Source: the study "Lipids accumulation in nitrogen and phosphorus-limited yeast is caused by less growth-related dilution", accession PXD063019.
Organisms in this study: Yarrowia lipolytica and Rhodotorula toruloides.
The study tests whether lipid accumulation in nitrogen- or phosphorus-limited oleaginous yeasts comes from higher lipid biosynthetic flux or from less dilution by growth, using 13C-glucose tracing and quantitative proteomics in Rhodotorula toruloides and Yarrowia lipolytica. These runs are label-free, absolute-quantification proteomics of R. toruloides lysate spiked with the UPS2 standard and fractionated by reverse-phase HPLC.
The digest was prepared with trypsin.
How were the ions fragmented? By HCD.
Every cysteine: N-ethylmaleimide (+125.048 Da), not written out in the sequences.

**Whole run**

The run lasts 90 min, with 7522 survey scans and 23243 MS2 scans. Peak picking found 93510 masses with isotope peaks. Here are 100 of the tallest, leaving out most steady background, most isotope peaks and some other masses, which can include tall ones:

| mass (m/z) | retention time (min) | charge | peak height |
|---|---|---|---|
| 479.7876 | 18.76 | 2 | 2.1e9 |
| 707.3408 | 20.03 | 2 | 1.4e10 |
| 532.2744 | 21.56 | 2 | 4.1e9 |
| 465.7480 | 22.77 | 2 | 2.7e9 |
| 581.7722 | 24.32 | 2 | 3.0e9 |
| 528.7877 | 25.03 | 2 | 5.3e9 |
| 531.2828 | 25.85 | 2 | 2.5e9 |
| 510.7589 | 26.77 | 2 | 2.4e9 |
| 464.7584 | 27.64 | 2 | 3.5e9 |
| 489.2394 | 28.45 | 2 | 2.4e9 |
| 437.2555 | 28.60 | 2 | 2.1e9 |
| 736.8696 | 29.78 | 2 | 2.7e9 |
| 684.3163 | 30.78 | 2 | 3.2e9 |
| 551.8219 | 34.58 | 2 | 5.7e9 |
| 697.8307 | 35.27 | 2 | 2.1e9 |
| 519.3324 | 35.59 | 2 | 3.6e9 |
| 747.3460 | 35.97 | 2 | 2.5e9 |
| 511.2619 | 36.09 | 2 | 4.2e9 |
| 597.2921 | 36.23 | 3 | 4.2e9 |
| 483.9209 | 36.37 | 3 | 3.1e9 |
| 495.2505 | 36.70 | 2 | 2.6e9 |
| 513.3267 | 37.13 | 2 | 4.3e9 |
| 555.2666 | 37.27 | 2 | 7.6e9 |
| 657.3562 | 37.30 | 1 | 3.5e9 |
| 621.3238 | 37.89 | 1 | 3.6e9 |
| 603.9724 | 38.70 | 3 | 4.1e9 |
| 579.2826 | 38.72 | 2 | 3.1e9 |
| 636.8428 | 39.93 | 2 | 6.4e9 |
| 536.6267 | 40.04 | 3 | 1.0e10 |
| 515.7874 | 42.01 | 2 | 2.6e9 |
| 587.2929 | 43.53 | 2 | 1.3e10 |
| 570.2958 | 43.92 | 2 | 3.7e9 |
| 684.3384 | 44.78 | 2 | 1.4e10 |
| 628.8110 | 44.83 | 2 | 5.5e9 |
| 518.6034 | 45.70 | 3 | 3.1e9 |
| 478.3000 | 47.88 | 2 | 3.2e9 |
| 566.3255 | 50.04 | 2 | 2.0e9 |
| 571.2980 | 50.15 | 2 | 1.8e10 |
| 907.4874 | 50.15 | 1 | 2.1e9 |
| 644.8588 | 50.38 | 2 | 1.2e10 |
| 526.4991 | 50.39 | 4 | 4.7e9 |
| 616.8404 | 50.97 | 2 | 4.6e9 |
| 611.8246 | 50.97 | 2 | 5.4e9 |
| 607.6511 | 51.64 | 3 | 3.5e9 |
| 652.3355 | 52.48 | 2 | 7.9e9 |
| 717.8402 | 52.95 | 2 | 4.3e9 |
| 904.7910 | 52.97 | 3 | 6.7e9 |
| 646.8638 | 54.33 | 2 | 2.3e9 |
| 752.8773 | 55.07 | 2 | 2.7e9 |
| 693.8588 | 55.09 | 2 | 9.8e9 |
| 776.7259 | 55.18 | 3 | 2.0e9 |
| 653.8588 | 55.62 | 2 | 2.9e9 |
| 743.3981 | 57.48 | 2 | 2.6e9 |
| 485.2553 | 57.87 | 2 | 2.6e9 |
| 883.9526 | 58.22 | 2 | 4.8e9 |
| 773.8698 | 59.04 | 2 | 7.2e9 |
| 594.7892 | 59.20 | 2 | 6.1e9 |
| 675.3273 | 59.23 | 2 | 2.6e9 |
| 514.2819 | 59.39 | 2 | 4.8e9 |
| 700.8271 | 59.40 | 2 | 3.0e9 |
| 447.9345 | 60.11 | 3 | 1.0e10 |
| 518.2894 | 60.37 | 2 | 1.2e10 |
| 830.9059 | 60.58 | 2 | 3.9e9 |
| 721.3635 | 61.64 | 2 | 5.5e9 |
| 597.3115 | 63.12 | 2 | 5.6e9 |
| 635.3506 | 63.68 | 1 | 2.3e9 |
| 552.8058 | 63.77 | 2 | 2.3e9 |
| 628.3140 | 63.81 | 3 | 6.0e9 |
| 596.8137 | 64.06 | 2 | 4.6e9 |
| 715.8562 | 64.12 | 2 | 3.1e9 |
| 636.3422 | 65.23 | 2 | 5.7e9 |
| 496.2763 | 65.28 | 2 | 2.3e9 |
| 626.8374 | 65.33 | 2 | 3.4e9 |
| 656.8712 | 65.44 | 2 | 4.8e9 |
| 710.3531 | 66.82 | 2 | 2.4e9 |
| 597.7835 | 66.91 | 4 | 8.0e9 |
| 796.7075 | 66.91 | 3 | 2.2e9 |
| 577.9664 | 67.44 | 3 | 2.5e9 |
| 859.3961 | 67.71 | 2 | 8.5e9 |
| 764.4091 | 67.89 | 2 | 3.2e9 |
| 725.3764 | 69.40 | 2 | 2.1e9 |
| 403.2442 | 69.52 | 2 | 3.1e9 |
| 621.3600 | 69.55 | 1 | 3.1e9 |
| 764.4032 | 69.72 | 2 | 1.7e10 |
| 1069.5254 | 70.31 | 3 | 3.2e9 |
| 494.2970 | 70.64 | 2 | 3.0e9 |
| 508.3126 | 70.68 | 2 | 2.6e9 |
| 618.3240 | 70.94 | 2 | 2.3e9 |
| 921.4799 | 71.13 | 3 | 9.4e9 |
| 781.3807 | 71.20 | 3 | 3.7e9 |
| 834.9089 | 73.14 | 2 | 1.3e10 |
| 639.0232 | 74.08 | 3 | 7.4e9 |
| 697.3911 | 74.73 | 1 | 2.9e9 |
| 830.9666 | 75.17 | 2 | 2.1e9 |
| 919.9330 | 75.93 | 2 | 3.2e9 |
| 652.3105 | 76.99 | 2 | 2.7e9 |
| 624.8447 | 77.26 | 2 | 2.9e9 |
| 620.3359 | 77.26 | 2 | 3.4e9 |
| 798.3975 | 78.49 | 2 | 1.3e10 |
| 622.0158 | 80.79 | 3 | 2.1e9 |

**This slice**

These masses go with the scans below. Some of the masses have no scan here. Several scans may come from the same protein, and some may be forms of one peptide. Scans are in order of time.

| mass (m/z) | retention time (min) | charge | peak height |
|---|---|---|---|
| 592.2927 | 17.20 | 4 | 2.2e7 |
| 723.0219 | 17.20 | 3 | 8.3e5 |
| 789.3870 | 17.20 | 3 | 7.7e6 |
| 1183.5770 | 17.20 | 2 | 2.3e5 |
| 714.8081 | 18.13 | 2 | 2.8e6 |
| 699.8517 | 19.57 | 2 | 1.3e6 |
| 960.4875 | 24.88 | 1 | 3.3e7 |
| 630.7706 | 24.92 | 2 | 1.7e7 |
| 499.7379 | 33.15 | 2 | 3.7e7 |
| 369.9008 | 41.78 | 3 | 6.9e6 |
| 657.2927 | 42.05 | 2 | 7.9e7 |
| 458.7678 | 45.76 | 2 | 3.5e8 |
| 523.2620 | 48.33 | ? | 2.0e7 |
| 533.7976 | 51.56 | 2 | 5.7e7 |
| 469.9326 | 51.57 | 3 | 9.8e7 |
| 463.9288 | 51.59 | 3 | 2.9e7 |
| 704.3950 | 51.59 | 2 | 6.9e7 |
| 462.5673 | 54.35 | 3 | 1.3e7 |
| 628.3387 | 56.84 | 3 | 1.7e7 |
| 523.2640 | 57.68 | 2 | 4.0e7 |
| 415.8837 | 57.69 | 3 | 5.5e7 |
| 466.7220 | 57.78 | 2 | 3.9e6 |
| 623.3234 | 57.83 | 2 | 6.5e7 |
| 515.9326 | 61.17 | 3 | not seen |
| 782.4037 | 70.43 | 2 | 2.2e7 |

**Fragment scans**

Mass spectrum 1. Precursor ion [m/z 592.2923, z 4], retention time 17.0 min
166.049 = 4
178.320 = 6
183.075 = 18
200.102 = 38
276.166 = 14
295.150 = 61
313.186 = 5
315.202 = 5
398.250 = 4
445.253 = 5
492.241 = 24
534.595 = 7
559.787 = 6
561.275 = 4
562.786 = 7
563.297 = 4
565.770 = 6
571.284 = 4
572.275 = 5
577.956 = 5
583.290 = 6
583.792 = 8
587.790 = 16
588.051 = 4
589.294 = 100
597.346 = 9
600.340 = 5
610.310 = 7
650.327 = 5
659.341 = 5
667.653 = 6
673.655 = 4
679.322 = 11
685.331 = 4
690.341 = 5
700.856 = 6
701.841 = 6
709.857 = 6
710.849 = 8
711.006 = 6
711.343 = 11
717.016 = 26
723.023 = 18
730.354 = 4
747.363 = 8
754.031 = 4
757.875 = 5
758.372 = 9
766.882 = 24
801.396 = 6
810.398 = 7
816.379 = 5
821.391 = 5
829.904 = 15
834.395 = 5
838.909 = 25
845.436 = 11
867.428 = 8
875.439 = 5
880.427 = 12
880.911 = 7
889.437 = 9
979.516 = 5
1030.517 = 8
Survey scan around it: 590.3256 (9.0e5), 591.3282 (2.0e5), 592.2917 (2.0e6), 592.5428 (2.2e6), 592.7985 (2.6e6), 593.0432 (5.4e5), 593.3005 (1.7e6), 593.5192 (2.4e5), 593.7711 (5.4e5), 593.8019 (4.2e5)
Potential peptides: {"AQIQRPPTSHSNTNSGTPSETR": 0.99}
Source protein: Vacuolar transporter chaperone complex subunit 4 (AAT19DRAFT_13009, A0A2T0ADB3)
Fragment matches: b2-NH3 183.08, b2 200.10, y2 276.17, y5(2+) 295.15, b3 313.19, int IQR 398.25, y4 492.24, y5-H2O 571.28, y5-NH3 572.28, precursor-H2O(4+) 587.79, y5 589.29, b5 597.35, b12-H2O(2+) 650.33, b12(2+) 659.34, y19(3+) 685.33, y6 690.34, b13-H2O(2+) 700.86, b13(2+) 709.86, y20(3+) 723.02, y7 747.36, b14-H2O(2+) 757.88, b14-NH3(2+) 758.37, b14(2+) 766.88, b15-H2O(2+) 801.40, b15(2+) 810.40, y8-H2O 816.38, b16-H2O(2+) 829.90, y8 834.40, b16(2+) 838.91, b17-H2O(2+) 880.43, b17-NH3(2+) 880.91, b17(2+) 889.44, b9 979.52

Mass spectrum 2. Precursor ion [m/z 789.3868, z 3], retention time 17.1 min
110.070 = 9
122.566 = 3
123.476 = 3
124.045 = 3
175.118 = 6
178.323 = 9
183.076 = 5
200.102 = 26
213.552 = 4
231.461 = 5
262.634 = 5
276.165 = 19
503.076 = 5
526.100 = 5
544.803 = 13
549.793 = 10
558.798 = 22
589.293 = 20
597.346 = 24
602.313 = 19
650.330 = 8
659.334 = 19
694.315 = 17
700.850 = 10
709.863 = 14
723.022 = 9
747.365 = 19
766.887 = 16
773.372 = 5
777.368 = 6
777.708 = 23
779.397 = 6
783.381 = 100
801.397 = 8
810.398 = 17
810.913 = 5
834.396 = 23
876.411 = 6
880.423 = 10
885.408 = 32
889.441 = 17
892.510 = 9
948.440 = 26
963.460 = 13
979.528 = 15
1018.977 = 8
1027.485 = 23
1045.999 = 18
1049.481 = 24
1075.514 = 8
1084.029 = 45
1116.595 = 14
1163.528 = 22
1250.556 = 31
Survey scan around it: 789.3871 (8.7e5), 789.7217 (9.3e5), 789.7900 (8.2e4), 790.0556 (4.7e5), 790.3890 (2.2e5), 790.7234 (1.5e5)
The same neutral mass as scan 1, in a different charge state and at about the same time. Recurring here: that scan's b14(2+), b15(2+), b17(2+), y2, y5, y7, y8 and y20(3+).
Potential peptides: {"AQIQRPPTSHSNTNSGTPSETR": 0.99}
Source protein: Vacuolar transporter chaperone complex subunit 4 (AAT19DRAFT_13009, A0A2T0ADB3)
Fragment matches: H immonium 110.07, y1 175.12, b2-NH3 183.08, b2 200.10, y2 276.17, b10-H2O(2+) 549.79, b10(2+) 558.80, y5 589.29, b5 597.35, b11(2+) 602.31, b12-H2O(2+) 650.33, b12(2+) 659.33, y13(2+) 694.32, b13-H2O(2+) 700.85, b13(2+) 709.86, y20(3+) 723.02, y7 747.37, b14(2+) 766.89, precursor-H2O(3+) 783.38, b15-H2O(2+) 801.40, b15(2+) 810.40, y8 834.40, y17-H2O(2+) 876.41, b17-H2O(2+) 880.42, y17(2+) 885.41, b17(2+) 889.44, b8 892.51, y9 948.44, y18(2+) 963.46, b9 979.53, y19-NH3(2+) 1018.98, y19(2+) 1027.49, b20(2+) 1046.00, y10 1049.48, y20-NH3(2+) 1075.51, y20(2+) 1084.03, b10 1116.60, y11 1163.53, y12 1250.56

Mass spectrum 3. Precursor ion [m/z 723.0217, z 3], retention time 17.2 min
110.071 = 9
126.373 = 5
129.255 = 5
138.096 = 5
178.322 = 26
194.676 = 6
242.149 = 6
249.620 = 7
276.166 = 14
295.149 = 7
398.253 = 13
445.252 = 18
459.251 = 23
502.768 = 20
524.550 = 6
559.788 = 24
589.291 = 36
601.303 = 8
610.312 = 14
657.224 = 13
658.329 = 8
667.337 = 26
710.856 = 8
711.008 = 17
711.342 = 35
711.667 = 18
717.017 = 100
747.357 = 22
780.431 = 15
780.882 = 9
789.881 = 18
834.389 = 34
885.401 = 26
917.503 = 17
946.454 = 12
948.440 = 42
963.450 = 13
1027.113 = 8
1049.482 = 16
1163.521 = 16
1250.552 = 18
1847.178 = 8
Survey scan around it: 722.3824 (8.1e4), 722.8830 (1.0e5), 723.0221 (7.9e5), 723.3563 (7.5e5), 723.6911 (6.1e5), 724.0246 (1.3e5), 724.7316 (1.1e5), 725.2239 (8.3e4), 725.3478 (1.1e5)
Against scan 2, the neutral mass is about 199.10 Da lighter. The two peak together, so the shorter may have broken off the longer in the ion source. The peaks in common include that scan's y7, y8, y9, y10, y11, y12, y17(2+) and y18(2+). Moved by the same mass, divided by the ion's charge: that scan's b5 to 398.25 (b3 here), b9 to 780.43 (b7 here), b10 to 917.50 (b8 here), b10(2+) to 459.25 (b8(2+) here), b11(2+) to 502.77 (b9(2+) here).
Potential peptides: {"IQRPPTSHSNTNSGTPSETR": 0.99}
Source protein: Vacuolar transporter chaperone complex subunit 4 (AAT19DRAFT_13009, A0A2T0ADB3)
Fragment matches: H immonium 110.07, b2 242.15, y2 276.17, y5(2+) 295.15, b3 398.25, b8(2+) 459.25, b9(2+) 502.77, b10(2+) 559.79, y5 589.29, b11-H2O(2+) 601.30, b11(2+) 610.31, b12-H2O(2+) 658.33, b12(2+) 667.34, b13(2+) 710.86, precursor-H2O(3+) 717.02, y7 747.36, b7 780.43, b15-H2O(2+) 780.88, b15(2+) 789.88, y8 834.39, y17(2+) 885.40, b8 917.50, b18(2+) 946.45, y9 948.44, y18(2+) 963.45, y10 1049.48, y11 1163.52, y12 1250.55

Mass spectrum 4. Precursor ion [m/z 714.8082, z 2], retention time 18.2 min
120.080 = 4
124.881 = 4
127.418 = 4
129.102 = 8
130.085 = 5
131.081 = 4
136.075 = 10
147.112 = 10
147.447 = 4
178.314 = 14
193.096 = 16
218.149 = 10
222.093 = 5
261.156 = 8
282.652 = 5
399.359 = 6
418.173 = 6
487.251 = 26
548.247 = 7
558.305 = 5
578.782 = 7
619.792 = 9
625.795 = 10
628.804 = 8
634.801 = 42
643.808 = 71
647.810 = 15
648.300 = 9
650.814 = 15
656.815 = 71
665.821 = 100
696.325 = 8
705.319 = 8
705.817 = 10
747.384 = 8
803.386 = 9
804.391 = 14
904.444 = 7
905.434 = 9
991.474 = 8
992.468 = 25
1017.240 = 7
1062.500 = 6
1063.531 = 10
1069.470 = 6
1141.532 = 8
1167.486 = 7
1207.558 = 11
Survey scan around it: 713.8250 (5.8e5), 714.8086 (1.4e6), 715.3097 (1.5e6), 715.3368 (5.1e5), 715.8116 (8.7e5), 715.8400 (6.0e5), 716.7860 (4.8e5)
Potential peptides: not identified

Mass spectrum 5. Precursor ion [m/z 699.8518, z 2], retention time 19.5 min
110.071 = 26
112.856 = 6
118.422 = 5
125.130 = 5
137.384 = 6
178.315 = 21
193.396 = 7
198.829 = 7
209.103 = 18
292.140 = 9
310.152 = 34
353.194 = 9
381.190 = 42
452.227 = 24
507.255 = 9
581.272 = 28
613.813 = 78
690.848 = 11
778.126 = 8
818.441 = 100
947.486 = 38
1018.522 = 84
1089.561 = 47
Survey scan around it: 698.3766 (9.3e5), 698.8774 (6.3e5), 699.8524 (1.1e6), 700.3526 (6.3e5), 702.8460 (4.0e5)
Potential peptides: {"ATHAAEPLTASSSR": 0.90}
Source protein: Arrestin-like N-terminal domain-containing protein (AAT19DRAFT_15847, A0A2T0A4Z7)
Fragment matches: H immonium 110.07, int HA 209.10, b3-H2O 292.14, b3 310.15, a4 353.19, b4 381.19, b5 452.23, y5 507.26, b6 581.27, y12(2+) 613.81, precursor-H2O(2+) 690.85, y8 818.44, y9 947.49, y10 1018.52, y11 1089.56

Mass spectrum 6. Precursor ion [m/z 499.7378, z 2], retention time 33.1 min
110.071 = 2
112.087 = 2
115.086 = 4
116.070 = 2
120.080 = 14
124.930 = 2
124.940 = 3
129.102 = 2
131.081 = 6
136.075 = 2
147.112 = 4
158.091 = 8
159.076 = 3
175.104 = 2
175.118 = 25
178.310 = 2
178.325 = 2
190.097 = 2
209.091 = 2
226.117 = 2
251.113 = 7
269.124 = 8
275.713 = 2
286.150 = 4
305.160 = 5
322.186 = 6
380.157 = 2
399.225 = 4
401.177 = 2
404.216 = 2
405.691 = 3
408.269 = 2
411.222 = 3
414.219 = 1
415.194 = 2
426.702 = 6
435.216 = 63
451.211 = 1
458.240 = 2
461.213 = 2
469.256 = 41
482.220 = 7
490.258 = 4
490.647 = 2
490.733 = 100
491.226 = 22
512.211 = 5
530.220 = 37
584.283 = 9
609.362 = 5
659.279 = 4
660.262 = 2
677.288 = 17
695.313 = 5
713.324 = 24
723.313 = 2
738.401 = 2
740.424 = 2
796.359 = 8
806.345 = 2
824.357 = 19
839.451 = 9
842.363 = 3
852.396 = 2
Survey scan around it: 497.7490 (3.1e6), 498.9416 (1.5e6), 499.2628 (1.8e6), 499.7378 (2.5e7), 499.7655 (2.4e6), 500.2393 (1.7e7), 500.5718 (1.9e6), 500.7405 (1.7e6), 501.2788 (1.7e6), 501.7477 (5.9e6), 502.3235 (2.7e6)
Potential peptides: {"EREDFFR": 0.99}
Source protein: SET and MYND domain containing protein (AAT19DRAFT_9643, A0A2T0A2R3)
Fragment matches: R-NH3 immonium 112.09, F immonium 120.08, y1-NH3 158.09, y1 175.12, b2-NH3 269.12, b2 286.15, y2-NH3 305.16, y2 322.19, int RED 401.18, b3 415.19, y6-NH3(2+) 426.70, y6(2+) 435.22, y3 469.26, precursor-H2O(2+) 490.73, precursor-NH3(2+) 491.23, b4-H2O 512.21, b4 530.22, y4 584.28, b5-H2O 659.28, b5-NH3 660.26, b5 677.29, y5-H2O 695.31, y5 713.32, a6 796.36, b6-H2O 806.35, b6 824.36, y6-NH3 852.40

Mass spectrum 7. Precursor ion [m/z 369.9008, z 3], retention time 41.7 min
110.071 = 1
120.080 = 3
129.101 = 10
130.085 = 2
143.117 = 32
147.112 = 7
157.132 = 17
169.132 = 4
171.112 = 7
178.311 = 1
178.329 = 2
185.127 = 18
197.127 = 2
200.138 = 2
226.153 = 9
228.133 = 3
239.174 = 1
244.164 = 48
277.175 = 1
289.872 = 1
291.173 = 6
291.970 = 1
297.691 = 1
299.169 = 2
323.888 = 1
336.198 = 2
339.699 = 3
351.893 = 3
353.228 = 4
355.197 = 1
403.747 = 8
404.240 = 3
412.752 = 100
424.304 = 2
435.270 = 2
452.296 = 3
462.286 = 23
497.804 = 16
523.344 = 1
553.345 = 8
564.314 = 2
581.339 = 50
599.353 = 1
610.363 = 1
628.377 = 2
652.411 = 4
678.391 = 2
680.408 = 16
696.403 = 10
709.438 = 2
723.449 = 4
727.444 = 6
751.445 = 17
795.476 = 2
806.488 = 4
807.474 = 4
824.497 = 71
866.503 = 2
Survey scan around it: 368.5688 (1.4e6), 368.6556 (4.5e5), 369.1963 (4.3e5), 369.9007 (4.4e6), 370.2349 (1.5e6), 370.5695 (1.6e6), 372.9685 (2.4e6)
Potential peptides: {"IAVPVRVEPK": 0.99}
Source protein: Vacuolar transporter chaperone complex subunit 4 (AAT19DRAFT_13009, A0A2T0ADB3)
Fragment matches: y1-H2O 129.10, y1-NH3 130.09, int AV-CO 143.12, y1 147.11, a2 157.13, int VP-CO 169.13, int AV 171.11, b2 185.13, int VP 197.13, y2-H2O 226.15, y2 244.16, int PVR 353.23, y3-H2O 355.20, y7-H2O(2+) 403.75, y7-NH3(2+) 404.24, y7(2+) 412.75, int VPVR 452.30, y8(2+) 462.29, y9(2+) 497.80, int PVRVE 581.34, y5-H2O 610.36, y5 628.38, int PVRVEP 678.39, y6-H2O 709.44, y6 727.44, y7-H2O 806.49, y7-NH3 807.47, y7 824.50

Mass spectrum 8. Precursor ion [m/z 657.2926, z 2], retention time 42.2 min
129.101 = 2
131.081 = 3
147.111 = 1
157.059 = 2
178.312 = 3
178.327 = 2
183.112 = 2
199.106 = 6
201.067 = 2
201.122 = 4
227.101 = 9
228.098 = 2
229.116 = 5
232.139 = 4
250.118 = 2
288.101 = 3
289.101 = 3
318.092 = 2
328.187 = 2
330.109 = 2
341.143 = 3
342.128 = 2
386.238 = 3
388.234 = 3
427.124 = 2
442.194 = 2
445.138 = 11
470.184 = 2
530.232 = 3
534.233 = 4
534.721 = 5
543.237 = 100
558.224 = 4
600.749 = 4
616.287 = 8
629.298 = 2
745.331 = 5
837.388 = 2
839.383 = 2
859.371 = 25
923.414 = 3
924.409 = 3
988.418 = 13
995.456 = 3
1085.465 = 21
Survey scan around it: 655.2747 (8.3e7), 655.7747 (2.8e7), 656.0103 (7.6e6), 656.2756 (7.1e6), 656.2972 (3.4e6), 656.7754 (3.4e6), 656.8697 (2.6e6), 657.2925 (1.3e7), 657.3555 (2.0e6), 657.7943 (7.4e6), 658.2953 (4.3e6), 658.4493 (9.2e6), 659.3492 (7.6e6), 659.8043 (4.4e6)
Potential peptides: {"LDPENECGVGR": 0.99}
Source protein: Cytoplasmic protein (FGENESH: predicted gene_11.43, A0A0K3CR56)
Fragment matches: int PE-CO 199.11, a2 201.12, int PE 227.10, b2 229.12, y2 232.14, int PEN 341.14, int DPE 342.13, y4 388.23, y9-H2O(2+) 534.23, y9-NH3(2+) 534.72, y9(2+) 543.24, y10(2+) 600.75, y5 616.29, y6 745.33, y7 859.37, y8 988.42, y9 1085.47

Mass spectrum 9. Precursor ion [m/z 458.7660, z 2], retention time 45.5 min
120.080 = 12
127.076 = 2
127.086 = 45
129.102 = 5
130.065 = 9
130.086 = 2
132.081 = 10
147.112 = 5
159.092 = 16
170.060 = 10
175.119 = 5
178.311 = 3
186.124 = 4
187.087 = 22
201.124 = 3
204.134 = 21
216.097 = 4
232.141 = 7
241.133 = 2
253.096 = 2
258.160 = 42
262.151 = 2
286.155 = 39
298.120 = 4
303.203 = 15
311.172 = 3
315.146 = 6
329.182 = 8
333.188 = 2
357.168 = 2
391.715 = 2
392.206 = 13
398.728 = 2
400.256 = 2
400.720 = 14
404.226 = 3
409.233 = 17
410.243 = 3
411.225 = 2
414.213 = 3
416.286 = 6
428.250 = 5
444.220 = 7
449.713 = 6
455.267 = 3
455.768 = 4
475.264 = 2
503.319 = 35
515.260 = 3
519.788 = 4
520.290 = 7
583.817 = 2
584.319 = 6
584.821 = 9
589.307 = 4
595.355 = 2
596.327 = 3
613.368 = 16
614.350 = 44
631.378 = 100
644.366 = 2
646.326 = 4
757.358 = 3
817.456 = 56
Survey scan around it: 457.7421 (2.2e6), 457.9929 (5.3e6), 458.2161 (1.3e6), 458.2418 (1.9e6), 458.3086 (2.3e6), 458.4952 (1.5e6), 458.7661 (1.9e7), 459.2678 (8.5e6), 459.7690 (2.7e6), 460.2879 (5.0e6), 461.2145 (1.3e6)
Potential peptides: {"VWQSLVGK": 0.99}
Source protein: Cytoplasmic protein (FGENESH: predicted gene_11.43, A0A0K3CR56)
Fragment matches: y1-H2O 129.10, y1-NH3 130.09, y1 147.11, W immonium 159.09, y2-H2O 186.12, int SL 201.12, y2 204.13, int QS 216.10, a2 258.16, b2 286.16, y3 303.20, int QSL-H2O 311.17, int WQ 315.15, int QSL 329.18, y7-NH3(2+) 400.72, y7(2+) 409.23, b3 414.21, y4 416.29, int QSLV 428.25, y5 503.32, int WQSL 515.26, y6-H2O 613.37, y6-NH3 614.35, y6 631.38, y7 817.46

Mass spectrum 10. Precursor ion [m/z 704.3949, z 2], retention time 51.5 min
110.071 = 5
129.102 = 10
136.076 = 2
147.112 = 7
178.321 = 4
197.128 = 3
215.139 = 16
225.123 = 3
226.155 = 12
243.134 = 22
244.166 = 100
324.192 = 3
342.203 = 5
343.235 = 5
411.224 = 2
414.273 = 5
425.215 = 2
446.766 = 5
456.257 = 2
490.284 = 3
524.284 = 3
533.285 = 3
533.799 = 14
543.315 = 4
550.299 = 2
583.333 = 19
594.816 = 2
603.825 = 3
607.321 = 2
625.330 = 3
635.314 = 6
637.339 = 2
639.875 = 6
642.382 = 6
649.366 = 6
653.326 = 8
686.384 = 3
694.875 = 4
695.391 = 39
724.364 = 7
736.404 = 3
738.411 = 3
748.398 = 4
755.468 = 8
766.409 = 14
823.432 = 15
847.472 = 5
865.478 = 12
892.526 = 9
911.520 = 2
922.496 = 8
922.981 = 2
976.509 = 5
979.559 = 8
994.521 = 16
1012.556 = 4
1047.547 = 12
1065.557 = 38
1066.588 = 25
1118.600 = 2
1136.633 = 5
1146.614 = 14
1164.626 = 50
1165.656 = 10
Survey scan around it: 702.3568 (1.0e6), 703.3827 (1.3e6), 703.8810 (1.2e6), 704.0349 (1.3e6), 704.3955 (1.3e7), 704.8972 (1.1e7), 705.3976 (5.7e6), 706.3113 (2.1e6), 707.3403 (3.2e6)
Potential peptides: {"ELVSSHLVEAVPK": 0.99}
Source protein: Vacuolar transporter chaperone complex subunit 4 (AAT19DRAFT_13009, A0A2T0ADB3)
Fragment matches: H immonium 110.07, y1-H2O 129.10, y1 147.11, int VP 197.13, a2 215.14, b2-H2O 225.12, y2-H2O 226.16, b2 243.13, y2 244.17, b3-H2O 324.19, b3 342.20, y3 343.24, b4-H2O 411.22, y4 414.27, int SSHL 425.22, y8(2+) 446.77, y9(2+) 490.28, b10(2+) 533.29, y10(2+) 533.80, y5 543.32, y11(2+) 583.33, a6 625.33, b6-H2O 635.31, y12(2+) 639.88, y6 642.38, b6 653.33, precursor-H2O(2+) 695.39, a7 738.41, b7-H2O 748.40, y7 755.47, b7 766.41, b8-H2O 847.47, b8 865.48, y8 892.53, b9-H2O 976.51, y9 979.56, b9 994.52, b10-H2O 1047.55, b10 1065.56, y10 1066.59, a11 1136.63, b11-H2O 1146.61, b11 1164.63, y11 1165.66

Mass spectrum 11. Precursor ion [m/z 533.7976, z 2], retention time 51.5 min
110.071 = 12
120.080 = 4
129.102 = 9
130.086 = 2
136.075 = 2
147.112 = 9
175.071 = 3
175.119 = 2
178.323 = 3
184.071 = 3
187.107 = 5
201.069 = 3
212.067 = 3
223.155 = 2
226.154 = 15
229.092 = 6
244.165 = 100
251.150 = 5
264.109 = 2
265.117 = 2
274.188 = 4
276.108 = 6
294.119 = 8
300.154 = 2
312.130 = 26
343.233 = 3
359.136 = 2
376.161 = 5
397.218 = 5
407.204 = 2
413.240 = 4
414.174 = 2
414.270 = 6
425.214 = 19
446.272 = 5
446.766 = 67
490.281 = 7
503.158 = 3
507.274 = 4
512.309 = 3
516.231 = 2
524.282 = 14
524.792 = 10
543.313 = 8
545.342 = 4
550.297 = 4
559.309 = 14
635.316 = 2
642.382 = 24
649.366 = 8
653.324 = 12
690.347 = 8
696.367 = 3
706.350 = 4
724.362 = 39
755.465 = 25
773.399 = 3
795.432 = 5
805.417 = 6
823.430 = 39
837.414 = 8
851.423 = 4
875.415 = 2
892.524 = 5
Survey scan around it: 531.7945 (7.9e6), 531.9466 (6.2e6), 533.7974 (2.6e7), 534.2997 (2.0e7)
Compared with scan 10, this peptide measures about 341.19 Da lighter. The two peak together, so the shorter may have broken off the longer in the ion source. The peaks in common include that scan's y3, y4, y5, y6, y7, y8, y8(2+) and y9(2+). Shifted by that mass: scan 10's b6 to 312.13 (b3 here), b7 to 425.21 (b4 here), b8 to 524.28 (b5 here), b9 to 653.32 (b6 here), b10 to 724.36 (b7 here).
Potential peptides: {"SSHLVEAVPK": 0.99}
Source protein: Vacuolar transporter chaperone complex subunit 4 (AAT19DRAFT_13009, A0A2T0ADB3)
Fragment matches: H immonium 110.07, y1-H2O 129.10, y1-NH3 130.09, y1 147.11, b2 175.07, int HL-CO 223.16, y2-H2O 226.15, y2 244.17, int HL 251.15, b3-H2O 294.12, int VEA 300.15, b3 312.13, y3 343.23, a4 397.22, b4-H2O 407.20, int LVEA 413.24, y4 414.27, b4 425.21, y8(2+) 446.77, y9(2+) 490.28, b5 524.28, precursor-H2O(2+) 524.79, y5 543.31, b6-H2O 635.32, y6 642.38, b6 653.32, a7 696.37, b7-H2O 706.35, b7 724.36, y7 755.47, a8 795.43, b8-H2O 805.42, b8 823.43, y8 892.52

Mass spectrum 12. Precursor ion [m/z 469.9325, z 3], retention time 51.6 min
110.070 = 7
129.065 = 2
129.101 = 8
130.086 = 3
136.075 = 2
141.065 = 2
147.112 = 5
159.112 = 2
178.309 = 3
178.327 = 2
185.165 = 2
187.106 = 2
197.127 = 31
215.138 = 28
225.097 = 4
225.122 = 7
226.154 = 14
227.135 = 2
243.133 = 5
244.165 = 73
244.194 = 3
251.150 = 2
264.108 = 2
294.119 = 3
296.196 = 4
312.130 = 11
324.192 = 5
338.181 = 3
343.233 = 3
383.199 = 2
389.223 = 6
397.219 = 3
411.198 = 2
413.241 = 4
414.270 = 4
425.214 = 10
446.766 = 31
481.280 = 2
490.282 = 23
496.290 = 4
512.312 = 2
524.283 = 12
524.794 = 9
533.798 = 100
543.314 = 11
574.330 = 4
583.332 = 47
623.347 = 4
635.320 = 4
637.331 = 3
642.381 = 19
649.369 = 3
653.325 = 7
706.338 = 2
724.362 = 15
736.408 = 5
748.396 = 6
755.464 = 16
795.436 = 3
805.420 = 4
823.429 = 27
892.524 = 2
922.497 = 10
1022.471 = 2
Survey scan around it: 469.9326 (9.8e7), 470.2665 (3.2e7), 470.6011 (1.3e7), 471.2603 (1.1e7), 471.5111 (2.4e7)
The same neutral mass as scan 10, in a different charge state and at about the same time. The peaks in common include scan 10's y5, y6, y7, y8, y8(2+), y9(2+), y10(2+) and y11(2+).
Potential peptides: {"ELVSSHLVEAVPK": 0.99}
Source protein: Vacuolar transporter chaperone complex subunit 4 (AAT19DRAFT_13009, A0A2T0ADB3)
Fragment matches: H immonium 110.07, y1-H2O 129.10, y1-NH3 130.09, y1 147.11, int VS-CO 159.11, int VS 187.11, int VP 197.13, a2 215.14, int SH 225.10, b2-H2O 225.12, y2-H2O 226.15, b2 243.13, y2 244.17, int HL 251.15, int SSH-H2O 294.12, int SSH 312.13, b3-H2O 324.19, int SHL 338.18, y3 343.23, y11(3+) 389.22, int VSSH 411.20, int LVEA 413.24, y4 414.27, int SSHL 425.21, y8(2+) 446.77, y9-H2O(2+) 481.28, y9(2+) 490.28, y10-H2O(2+) 524.79, y10(2+) 533.80, y5 543.31, y11-H2O(2+) 574.33, y11(2+) 583.33, b6-H2O 635.32, y6 642.38, b6 653.33, b7-H2O 748.40, y7 755.46, y8 892.52

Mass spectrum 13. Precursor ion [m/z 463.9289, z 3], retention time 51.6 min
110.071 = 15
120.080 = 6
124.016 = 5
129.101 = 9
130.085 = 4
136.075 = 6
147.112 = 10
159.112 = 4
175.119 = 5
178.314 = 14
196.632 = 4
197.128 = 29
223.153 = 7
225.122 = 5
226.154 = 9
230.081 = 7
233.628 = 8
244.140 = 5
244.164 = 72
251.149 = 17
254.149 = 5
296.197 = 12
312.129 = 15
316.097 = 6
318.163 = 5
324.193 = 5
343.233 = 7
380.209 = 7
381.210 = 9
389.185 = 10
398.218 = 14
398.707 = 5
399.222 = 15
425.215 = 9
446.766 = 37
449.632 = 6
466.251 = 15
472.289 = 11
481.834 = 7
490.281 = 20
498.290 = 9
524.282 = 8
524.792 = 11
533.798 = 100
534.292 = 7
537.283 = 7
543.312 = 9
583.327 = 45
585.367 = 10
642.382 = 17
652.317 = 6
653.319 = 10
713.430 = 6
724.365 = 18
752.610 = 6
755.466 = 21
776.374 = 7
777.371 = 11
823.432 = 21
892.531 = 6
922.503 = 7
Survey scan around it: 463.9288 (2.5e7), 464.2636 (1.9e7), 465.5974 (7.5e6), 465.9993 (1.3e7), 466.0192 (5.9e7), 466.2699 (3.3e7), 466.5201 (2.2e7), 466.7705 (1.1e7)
Relative to scan 10, the neutral mass is about 18.01 Da lighter. Shared peaks include scan 10's y5, y6, y7, y8, y8(2+), y9(2+), y10(2+) and y11(2+). Shifted by that mass, divided by the ion's charge: that scan's b2 to 225.12, b3 to 324.19, b10(2+) to 524.28.
Potential peptides: {"(-18.01)-ELVSSHLVEAVPK": 0.75}
Source protein: Vacuolar transporter chaperone complex subunit 4 (AAT19DRAFT_13009, A0A2T0ADB3), if the peptide is right
Fragment matches: H immonium 110.07, y1-H2O 129.10, y1-NH3 130.09, y1 147.11, a2 197.13, int HL-CO 223.15, b2 225.12, y2-H2O 226.15, y2 244.16, int HL 251.15, a3 296.20, int SSH 312.13, b6(2+) 318.16, b3 324.19, y3 343.23, int VEAV 399.22, int SSHL 425.22, y8(2+) 446.77, y9(2+) 490.28, b10(2+) 524.28, y10-H2O(2+) 524.79, y10(2+) 533.80, y5 543.31, y11(2+) 583.33, y6 642.38, y7 755.47, y8 892.53

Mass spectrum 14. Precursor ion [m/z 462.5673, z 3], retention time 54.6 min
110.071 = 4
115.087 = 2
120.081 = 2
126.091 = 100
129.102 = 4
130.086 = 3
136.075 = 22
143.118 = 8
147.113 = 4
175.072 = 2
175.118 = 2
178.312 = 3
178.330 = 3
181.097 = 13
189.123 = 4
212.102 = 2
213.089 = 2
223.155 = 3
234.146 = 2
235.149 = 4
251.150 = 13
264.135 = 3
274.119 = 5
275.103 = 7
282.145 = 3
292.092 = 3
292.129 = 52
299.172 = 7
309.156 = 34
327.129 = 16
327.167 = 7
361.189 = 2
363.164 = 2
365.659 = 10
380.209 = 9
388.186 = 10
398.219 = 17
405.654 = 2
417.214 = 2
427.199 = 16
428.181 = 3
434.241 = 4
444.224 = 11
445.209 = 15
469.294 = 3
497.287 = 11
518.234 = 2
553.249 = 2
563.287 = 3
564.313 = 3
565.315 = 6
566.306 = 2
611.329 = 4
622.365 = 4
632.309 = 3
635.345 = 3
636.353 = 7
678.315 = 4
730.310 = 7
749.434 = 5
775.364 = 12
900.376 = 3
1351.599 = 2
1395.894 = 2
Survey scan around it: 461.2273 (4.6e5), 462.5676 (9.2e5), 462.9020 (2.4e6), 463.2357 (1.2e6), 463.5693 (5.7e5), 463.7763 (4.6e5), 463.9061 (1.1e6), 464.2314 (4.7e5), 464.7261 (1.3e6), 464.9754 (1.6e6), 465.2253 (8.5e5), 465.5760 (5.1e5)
Potential peptides: unknown

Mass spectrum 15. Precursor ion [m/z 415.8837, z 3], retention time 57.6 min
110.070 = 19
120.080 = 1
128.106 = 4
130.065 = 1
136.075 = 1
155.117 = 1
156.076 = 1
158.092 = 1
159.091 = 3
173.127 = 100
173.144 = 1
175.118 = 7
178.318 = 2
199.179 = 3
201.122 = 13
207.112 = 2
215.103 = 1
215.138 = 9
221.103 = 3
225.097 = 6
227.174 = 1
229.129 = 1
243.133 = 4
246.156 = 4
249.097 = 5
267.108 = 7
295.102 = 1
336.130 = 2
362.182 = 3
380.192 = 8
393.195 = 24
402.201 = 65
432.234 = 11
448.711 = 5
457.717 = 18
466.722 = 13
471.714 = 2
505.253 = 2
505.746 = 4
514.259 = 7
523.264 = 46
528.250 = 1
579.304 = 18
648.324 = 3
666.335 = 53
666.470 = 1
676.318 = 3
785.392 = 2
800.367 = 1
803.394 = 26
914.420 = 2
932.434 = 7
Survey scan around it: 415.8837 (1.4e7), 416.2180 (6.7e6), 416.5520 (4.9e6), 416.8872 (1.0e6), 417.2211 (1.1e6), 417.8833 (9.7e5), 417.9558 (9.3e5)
Potential peptides: {"SLLEHSFWAR": 0.99}
Source protein: glycine--tRNA ligase (AAT19DRAFT_15504, A0A2T0A7F7)
Fragment matches: H immonium 110.07, F immonium 120.08, y1-NH3 158.09, W immonium 159.09, a2 173.13, y1 175.12, int LL-CO 199.18, b2 201.12, int LE-CO 215.14, int HS 225.10, int LL 227.17, y2-NH3 229.13, int LE 243.13, y2 246.16, int EH-H2O 249.10, int EH 267.11, int LEH-H2O 362.18, int LEH 380.19, y6-H2O(2+) 393.20, y6(2+) 402.20, y3 432.23, y7-H2O(2+) 457.72, y7(2+) 466.72, y8-H2O(2+) 514.26, y8(2+) 523.26, y4 579.30, y5-H2O 648.32, y5 666.34, y6 803.39, y7-H2O 914.42, y7 932.43

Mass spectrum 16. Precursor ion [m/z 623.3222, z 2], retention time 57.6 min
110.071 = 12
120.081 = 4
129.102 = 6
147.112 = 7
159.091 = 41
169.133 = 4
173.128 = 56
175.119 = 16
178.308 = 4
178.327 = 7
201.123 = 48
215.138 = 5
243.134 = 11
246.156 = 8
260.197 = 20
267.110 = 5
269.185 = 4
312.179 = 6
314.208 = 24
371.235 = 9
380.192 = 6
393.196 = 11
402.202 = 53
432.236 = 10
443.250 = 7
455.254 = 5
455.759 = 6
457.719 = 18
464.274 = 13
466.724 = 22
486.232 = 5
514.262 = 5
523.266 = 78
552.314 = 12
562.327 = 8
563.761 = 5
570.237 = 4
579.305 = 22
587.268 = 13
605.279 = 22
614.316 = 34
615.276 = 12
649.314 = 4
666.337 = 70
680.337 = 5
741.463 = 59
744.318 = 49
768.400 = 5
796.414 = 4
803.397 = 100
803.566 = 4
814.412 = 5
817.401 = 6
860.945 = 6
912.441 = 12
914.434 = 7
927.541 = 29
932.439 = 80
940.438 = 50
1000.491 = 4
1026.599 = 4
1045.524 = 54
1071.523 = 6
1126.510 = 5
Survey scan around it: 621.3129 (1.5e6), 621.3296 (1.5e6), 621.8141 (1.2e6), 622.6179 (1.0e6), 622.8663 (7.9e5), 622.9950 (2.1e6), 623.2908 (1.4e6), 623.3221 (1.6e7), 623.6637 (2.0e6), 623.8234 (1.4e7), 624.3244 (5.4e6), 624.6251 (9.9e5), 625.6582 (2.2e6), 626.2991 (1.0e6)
Same neutral mass as scan 15, in a different charge state and at about the same time. The peaks in common include scan 15's y3, y4, y5, y6, y6(2+), y7, y7(2+) and y8(2+).
Potential peptides: {"SLLEHSFWAR": 0.99}
Source protein: glycine--tRNA ligase (AAT19DRAFT_15504, A0A2T0A7F7)
Fragment matches: H immonium 110.07, F immonium 120.08, W immonium 159.09, a2 173.13, y1 175.12, b2 201.12, int LE-CO 215.14, int LE 243.13, y2 246.16, int EH 267.11, b3 314.21, int LEH 380.19, y6-H2O(2+) 393.20, y6(2+) 402.20, y3 432.24, b4 443.25, y7-H2O(2+) 457.72, y7(2+) 466.72, y8-H2O(2+) 514.26, y8(2+) 523.27, y4 579.31, precursor-H2O(2+) 614.32, y5-NH3 649.31, y5 666.34, y6 803.40, b7 814.41, y7-H2O 914.43, y7 932.44, b8 1000.49, y8 1045.52, b9 1071.52

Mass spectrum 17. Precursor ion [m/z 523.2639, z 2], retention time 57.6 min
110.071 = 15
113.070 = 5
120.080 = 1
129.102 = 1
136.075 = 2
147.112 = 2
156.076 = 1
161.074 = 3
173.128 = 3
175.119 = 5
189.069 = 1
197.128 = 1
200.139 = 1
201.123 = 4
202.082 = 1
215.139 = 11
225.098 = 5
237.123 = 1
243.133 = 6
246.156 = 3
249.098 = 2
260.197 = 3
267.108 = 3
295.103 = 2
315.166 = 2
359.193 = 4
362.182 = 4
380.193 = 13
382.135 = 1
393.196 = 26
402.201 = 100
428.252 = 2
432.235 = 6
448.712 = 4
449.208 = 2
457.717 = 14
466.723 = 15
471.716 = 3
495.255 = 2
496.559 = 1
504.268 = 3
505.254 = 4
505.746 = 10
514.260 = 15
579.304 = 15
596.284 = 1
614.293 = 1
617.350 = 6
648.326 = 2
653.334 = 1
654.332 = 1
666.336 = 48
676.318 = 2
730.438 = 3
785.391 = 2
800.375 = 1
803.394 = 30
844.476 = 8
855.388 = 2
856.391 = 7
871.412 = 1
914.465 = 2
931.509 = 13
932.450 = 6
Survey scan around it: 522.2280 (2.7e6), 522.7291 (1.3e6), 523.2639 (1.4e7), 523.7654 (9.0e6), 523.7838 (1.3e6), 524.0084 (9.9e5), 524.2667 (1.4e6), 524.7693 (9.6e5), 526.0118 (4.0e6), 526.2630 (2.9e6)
Relative to scan 15, the neutral mass is about 200.12 Da lighter. The two peak together, so the shorter may have broken off the longer in the ion source. The peaks in common include that scan's y1, y2, y3, y4, y5, y6, y6(2+) and y7(2+).
Potential peptides: {"LEHSFWAR": 0.99}
Source protein: glycine--tRNA ligase (AAT19DRAFT_15504, A0A2T0A7F7)
Fragment matches: H immonium 110.07, F immonium 120.08, y1 175.12, a2 215.14, int HS 225.10, b2 243.13, y2 246.16, int EH-H2O 249.10, int EH 267.11, b3-H2O 362.18, b3 380.19, y6-H2O(2+) 393.20, y6(2+) 402.20, y3 432.24, y7-H2O(2+) 457.72, y7(2+) 466.72, precursor-H2O(2+) 514.26, y4 579.30, b5-H2O 596.28, b5 614.29, y5-H2O 648.33, y5 666.34, y6-H2O 785.39, b6 800.38, y6 803.39, b7 871.41

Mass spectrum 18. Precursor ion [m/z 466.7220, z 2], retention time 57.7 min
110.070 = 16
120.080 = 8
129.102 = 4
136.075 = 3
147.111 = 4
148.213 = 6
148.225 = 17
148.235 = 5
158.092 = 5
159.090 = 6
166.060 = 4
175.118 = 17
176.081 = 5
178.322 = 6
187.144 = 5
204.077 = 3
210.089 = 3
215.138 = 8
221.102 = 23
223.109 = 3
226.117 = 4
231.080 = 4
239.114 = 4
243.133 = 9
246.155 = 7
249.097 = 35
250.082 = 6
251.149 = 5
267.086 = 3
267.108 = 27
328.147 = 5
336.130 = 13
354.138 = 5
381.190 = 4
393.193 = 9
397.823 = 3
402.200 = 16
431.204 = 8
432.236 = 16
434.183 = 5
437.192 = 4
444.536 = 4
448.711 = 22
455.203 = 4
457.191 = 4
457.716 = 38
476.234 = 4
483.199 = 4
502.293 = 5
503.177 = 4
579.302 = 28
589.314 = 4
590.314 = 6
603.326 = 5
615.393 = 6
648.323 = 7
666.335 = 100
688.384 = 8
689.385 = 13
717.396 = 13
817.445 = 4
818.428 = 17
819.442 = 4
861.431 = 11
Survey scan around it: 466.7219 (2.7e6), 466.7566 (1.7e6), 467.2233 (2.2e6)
Relative to scan 17, this peptide measures about 113.08 Da lighter. Recurring here: scan 17's y1, y2, y3, y4, y5 and y6(2+). Moved by the same mass: scan 17's b3 to 267.11 (b2 here).
Potential peptides: {"EHSFWAR": 0.99}
Source protein: glycine--tRNA ligase (AAT19DRAFT_15504, A0A2T0A7F7)
Fragment matches: H immonium 110.07, F immonium 120.08, y1-NH3 158.09, W immonium 159.09, y1 175.12, a2 239.11, y2 246.16, b2-H2O 249.10, b2 267.11, b3-H2O 336.13, b3 354.14, y6-H2O(2+) 393.19, y6(2+) 402.20, y3 432.24, precursor-H2O(2+) 457.72, b4-H2O 483.20, y4 579.30, y5-H2O 648.32, y5 666.34

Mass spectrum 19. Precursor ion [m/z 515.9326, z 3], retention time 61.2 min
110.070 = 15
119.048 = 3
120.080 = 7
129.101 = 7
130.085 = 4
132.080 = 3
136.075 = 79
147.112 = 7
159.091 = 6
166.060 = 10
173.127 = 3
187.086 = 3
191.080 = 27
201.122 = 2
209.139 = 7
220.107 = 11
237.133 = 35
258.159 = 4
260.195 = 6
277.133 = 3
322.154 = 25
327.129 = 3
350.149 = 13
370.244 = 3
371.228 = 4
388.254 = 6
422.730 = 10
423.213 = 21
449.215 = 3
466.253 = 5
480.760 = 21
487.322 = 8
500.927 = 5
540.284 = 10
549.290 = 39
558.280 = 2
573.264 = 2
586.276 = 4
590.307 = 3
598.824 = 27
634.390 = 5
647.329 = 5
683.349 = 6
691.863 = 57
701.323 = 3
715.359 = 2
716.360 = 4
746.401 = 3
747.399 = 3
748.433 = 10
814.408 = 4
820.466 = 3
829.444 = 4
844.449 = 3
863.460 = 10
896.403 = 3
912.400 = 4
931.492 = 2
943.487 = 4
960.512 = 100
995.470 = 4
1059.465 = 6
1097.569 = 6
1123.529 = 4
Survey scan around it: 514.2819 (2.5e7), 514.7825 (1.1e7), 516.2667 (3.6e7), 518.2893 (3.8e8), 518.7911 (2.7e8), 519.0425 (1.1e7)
Potential peptides: {"YWVHPDNFVQLK": 0.99}
Source protein: Vacuolar transporter chaperone complex subunit 4 (AAT19DRAFT_13009, A0A2T0ADB3)
Fragment matches: H immonium 110.07, F immonium 120.08, y1-H2O 129.10, y1-NH3 130.09, Y immonium 136.08, y1 147.11, W immonium 159.09, int VH-CO 209.14, int VH 237.13, y2 260.20, a2 322.15, int PDN 327.13, b2 350.15, y3-H2O 370.24, y3-NH3 371.23, y3 388.25, int WVH 423.21, b3 449.22, y8(2+) 480.76, y4 487.32, y9-H2O(2+) 540.28, y9(2+) 549.29, a4 558.28, int PDNFV 573.26, b4 586.28, y10-NH3(2+) 590.31, y10(2+) 598.82, y5 634.39, y11-NH3(2+) 683.35, y11(2+) 691.86, int PDNFVQ 701.32, y6 748.43, y7 863.46, b7 912.40, y8-NH3 943.49, y8 960.51, b8 1059.47, y9 1097.57

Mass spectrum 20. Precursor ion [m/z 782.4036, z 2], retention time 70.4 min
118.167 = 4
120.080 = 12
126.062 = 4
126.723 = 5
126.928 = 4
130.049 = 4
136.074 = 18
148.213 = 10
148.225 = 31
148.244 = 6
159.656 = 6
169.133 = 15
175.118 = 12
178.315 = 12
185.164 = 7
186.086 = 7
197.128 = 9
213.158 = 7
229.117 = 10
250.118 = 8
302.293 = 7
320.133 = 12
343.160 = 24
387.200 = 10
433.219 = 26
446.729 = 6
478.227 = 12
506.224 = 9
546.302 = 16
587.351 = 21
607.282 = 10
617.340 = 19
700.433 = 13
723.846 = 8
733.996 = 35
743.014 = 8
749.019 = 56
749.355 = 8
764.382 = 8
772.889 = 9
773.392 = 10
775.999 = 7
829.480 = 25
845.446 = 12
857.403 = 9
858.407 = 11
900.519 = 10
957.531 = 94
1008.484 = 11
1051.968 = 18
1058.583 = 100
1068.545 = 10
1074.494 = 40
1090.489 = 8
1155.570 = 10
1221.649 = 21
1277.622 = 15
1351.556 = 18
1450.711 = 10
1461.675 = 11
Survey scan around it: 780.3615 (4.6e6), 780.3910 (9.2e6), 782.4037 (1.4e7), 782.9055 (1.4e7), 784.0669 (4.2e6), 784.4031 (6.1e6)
Potential peptides: {"IDNYTGAELGQ(+0.98)LIR": 0.95}
Source protein: glycine--tRNA ligase (AAT19DRAFT_15504, A0A2T0A7F7)
Fragment matches: Y immonium 136.07, y1 175.12, b2 229.12, b3 343.16, a4 478.23, b4 506.22, y5 587.35, b5 607.28, y6 700.43, precursor-H2O(2+) 773.39, y7 829.48, y8 900.52, y9 957.53, y10 1058.58, y11 1221.65, y13 1450.71

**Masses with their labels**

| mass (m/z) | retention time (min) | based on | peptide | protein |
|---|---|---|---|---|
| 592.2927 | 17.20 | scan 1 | AQIQRPPTSHSNTNSGTPSETR | Vacuolar transporter chaperone complex subunit 4 (A0A2T0ADB3) |
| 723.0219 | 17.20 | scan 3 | IQRPPTSHSNTNSGTPSETR | Vacuolar transporter chaperone complex subunit 4 (A0A2T0ADB3) |
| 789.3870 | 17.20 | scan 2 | AQIQRPPTSHSNTNSGTPSETR | Vacuolar transporter chaperone complex subunit 4 (A0A2T0ADB3) |
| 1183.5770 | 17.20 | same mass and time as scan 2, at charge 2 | AQIQRPPTSHSNTNSGTPSETR | Vacuolar transporter chaperone complex subunit 4 (A0A2T0ADB3) |
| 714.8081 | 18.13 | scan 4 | unassigned | - |
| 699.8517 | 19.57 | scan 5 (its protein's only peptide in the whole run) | ATHAAEPLTASSSR | Arrestin-like N-terminal domain-containing protein (A0A2T0A4Z7) (rests on one peptide) |
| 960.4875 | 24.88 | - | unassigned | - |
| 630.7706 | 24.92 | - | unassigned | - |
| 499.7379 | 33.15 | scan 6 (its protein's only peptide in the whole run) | EREDFFR | SET and MYND domain containing protein (A0A2T0A2R3) (rests on one peptide) |
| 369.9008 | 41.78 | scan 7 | IAVPVRVEPK | Vacuolar transporter chaperone complex subunit 4 (A0A2T0ADB3) |
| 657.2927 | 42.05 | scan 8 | LDPENECGVGR | Cytoplasmic protein (A0A0K3CR56) |
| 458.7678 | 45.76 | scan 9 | VWQSLVGK | Cytoplasmic protein (A0A0K3CR56) |
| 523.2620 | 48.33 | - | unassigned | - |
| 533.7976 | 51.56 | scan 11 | SSHLVEAVPK | Vacuolar transporter chaperone complex subunit 4 (A0A2T0ADB3) |
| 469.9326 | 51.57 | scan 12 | ELVSSHLVEAVPK | Vacuolar transporter chaperone complex subunit 4 (A0A2T0ADB3) |
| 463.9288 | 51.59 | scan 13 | (-18.01)-ELVSSHLVEAVPK (uncertain) | Vacuolar transporter chaperone complex subunit 4 (A0A2T0ADB3), if the peptide is right |
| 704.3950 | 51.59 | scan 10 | ELVSSHLVEAVPK | Vacuolar transporter chaperone complex subunit 4 (A0A2T0ADB3) |
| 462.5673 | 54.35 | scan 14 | unassigned | - |
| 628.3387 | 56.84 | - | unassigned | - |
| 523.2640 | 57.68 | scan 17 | LEHSFWAR | glycine--tRNA ligase (A0A2T0A7F7) |
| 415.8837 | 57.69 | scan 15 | SLLEHSFWAR | glycine--tRNA ligase (A0A2T0A7F7) |
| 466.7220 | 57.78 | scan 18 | EHSFWAR | glycine--tRNA ligase (A0A2T0A7F7) |
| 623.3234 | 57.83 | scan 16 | SLLEHSFWAR | glycine--tRNA ligase (A0A2T0A7F7) |
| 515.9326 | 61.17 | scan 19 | YWVHPDNFVQLK | Vacuolar transporter chaperone complex subunit 4 (A0A2T0ADB3) |
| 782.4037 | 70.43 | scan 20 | IDNYTGAELGQ(+0.98)LIR | glycine--tRNA ligase (A0A2T0A7F7) |

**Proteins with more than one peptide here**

- Scans 1, 2, 3, 7, 10, 11, 12 and 19: 6 peptides of Vacuolar transporter chaperone complex subunit 4 (AAT19DRAFT_13009, A0A2T0ADB3). These scans cover residues 240-251, 493-505, 543-564 and 717-726 of its 829 residues. Scan 13 may belong here too.
- Scans 8 and 9: 2 peptides of Cytoplasmic protein (FGENESH: predicted gene_11.43, A0A0K3CR56). These scans cover residues 186-196 and 304-311 of its 363 residues.
- Scans 15, 16, 17, 18 and 20: 4 peptides of glycine--tRNA ligase (AAT19DRAFT_15504, A0A2T0A7F7). These scans cover residues 244-257 and 586-595 of its 729 residues.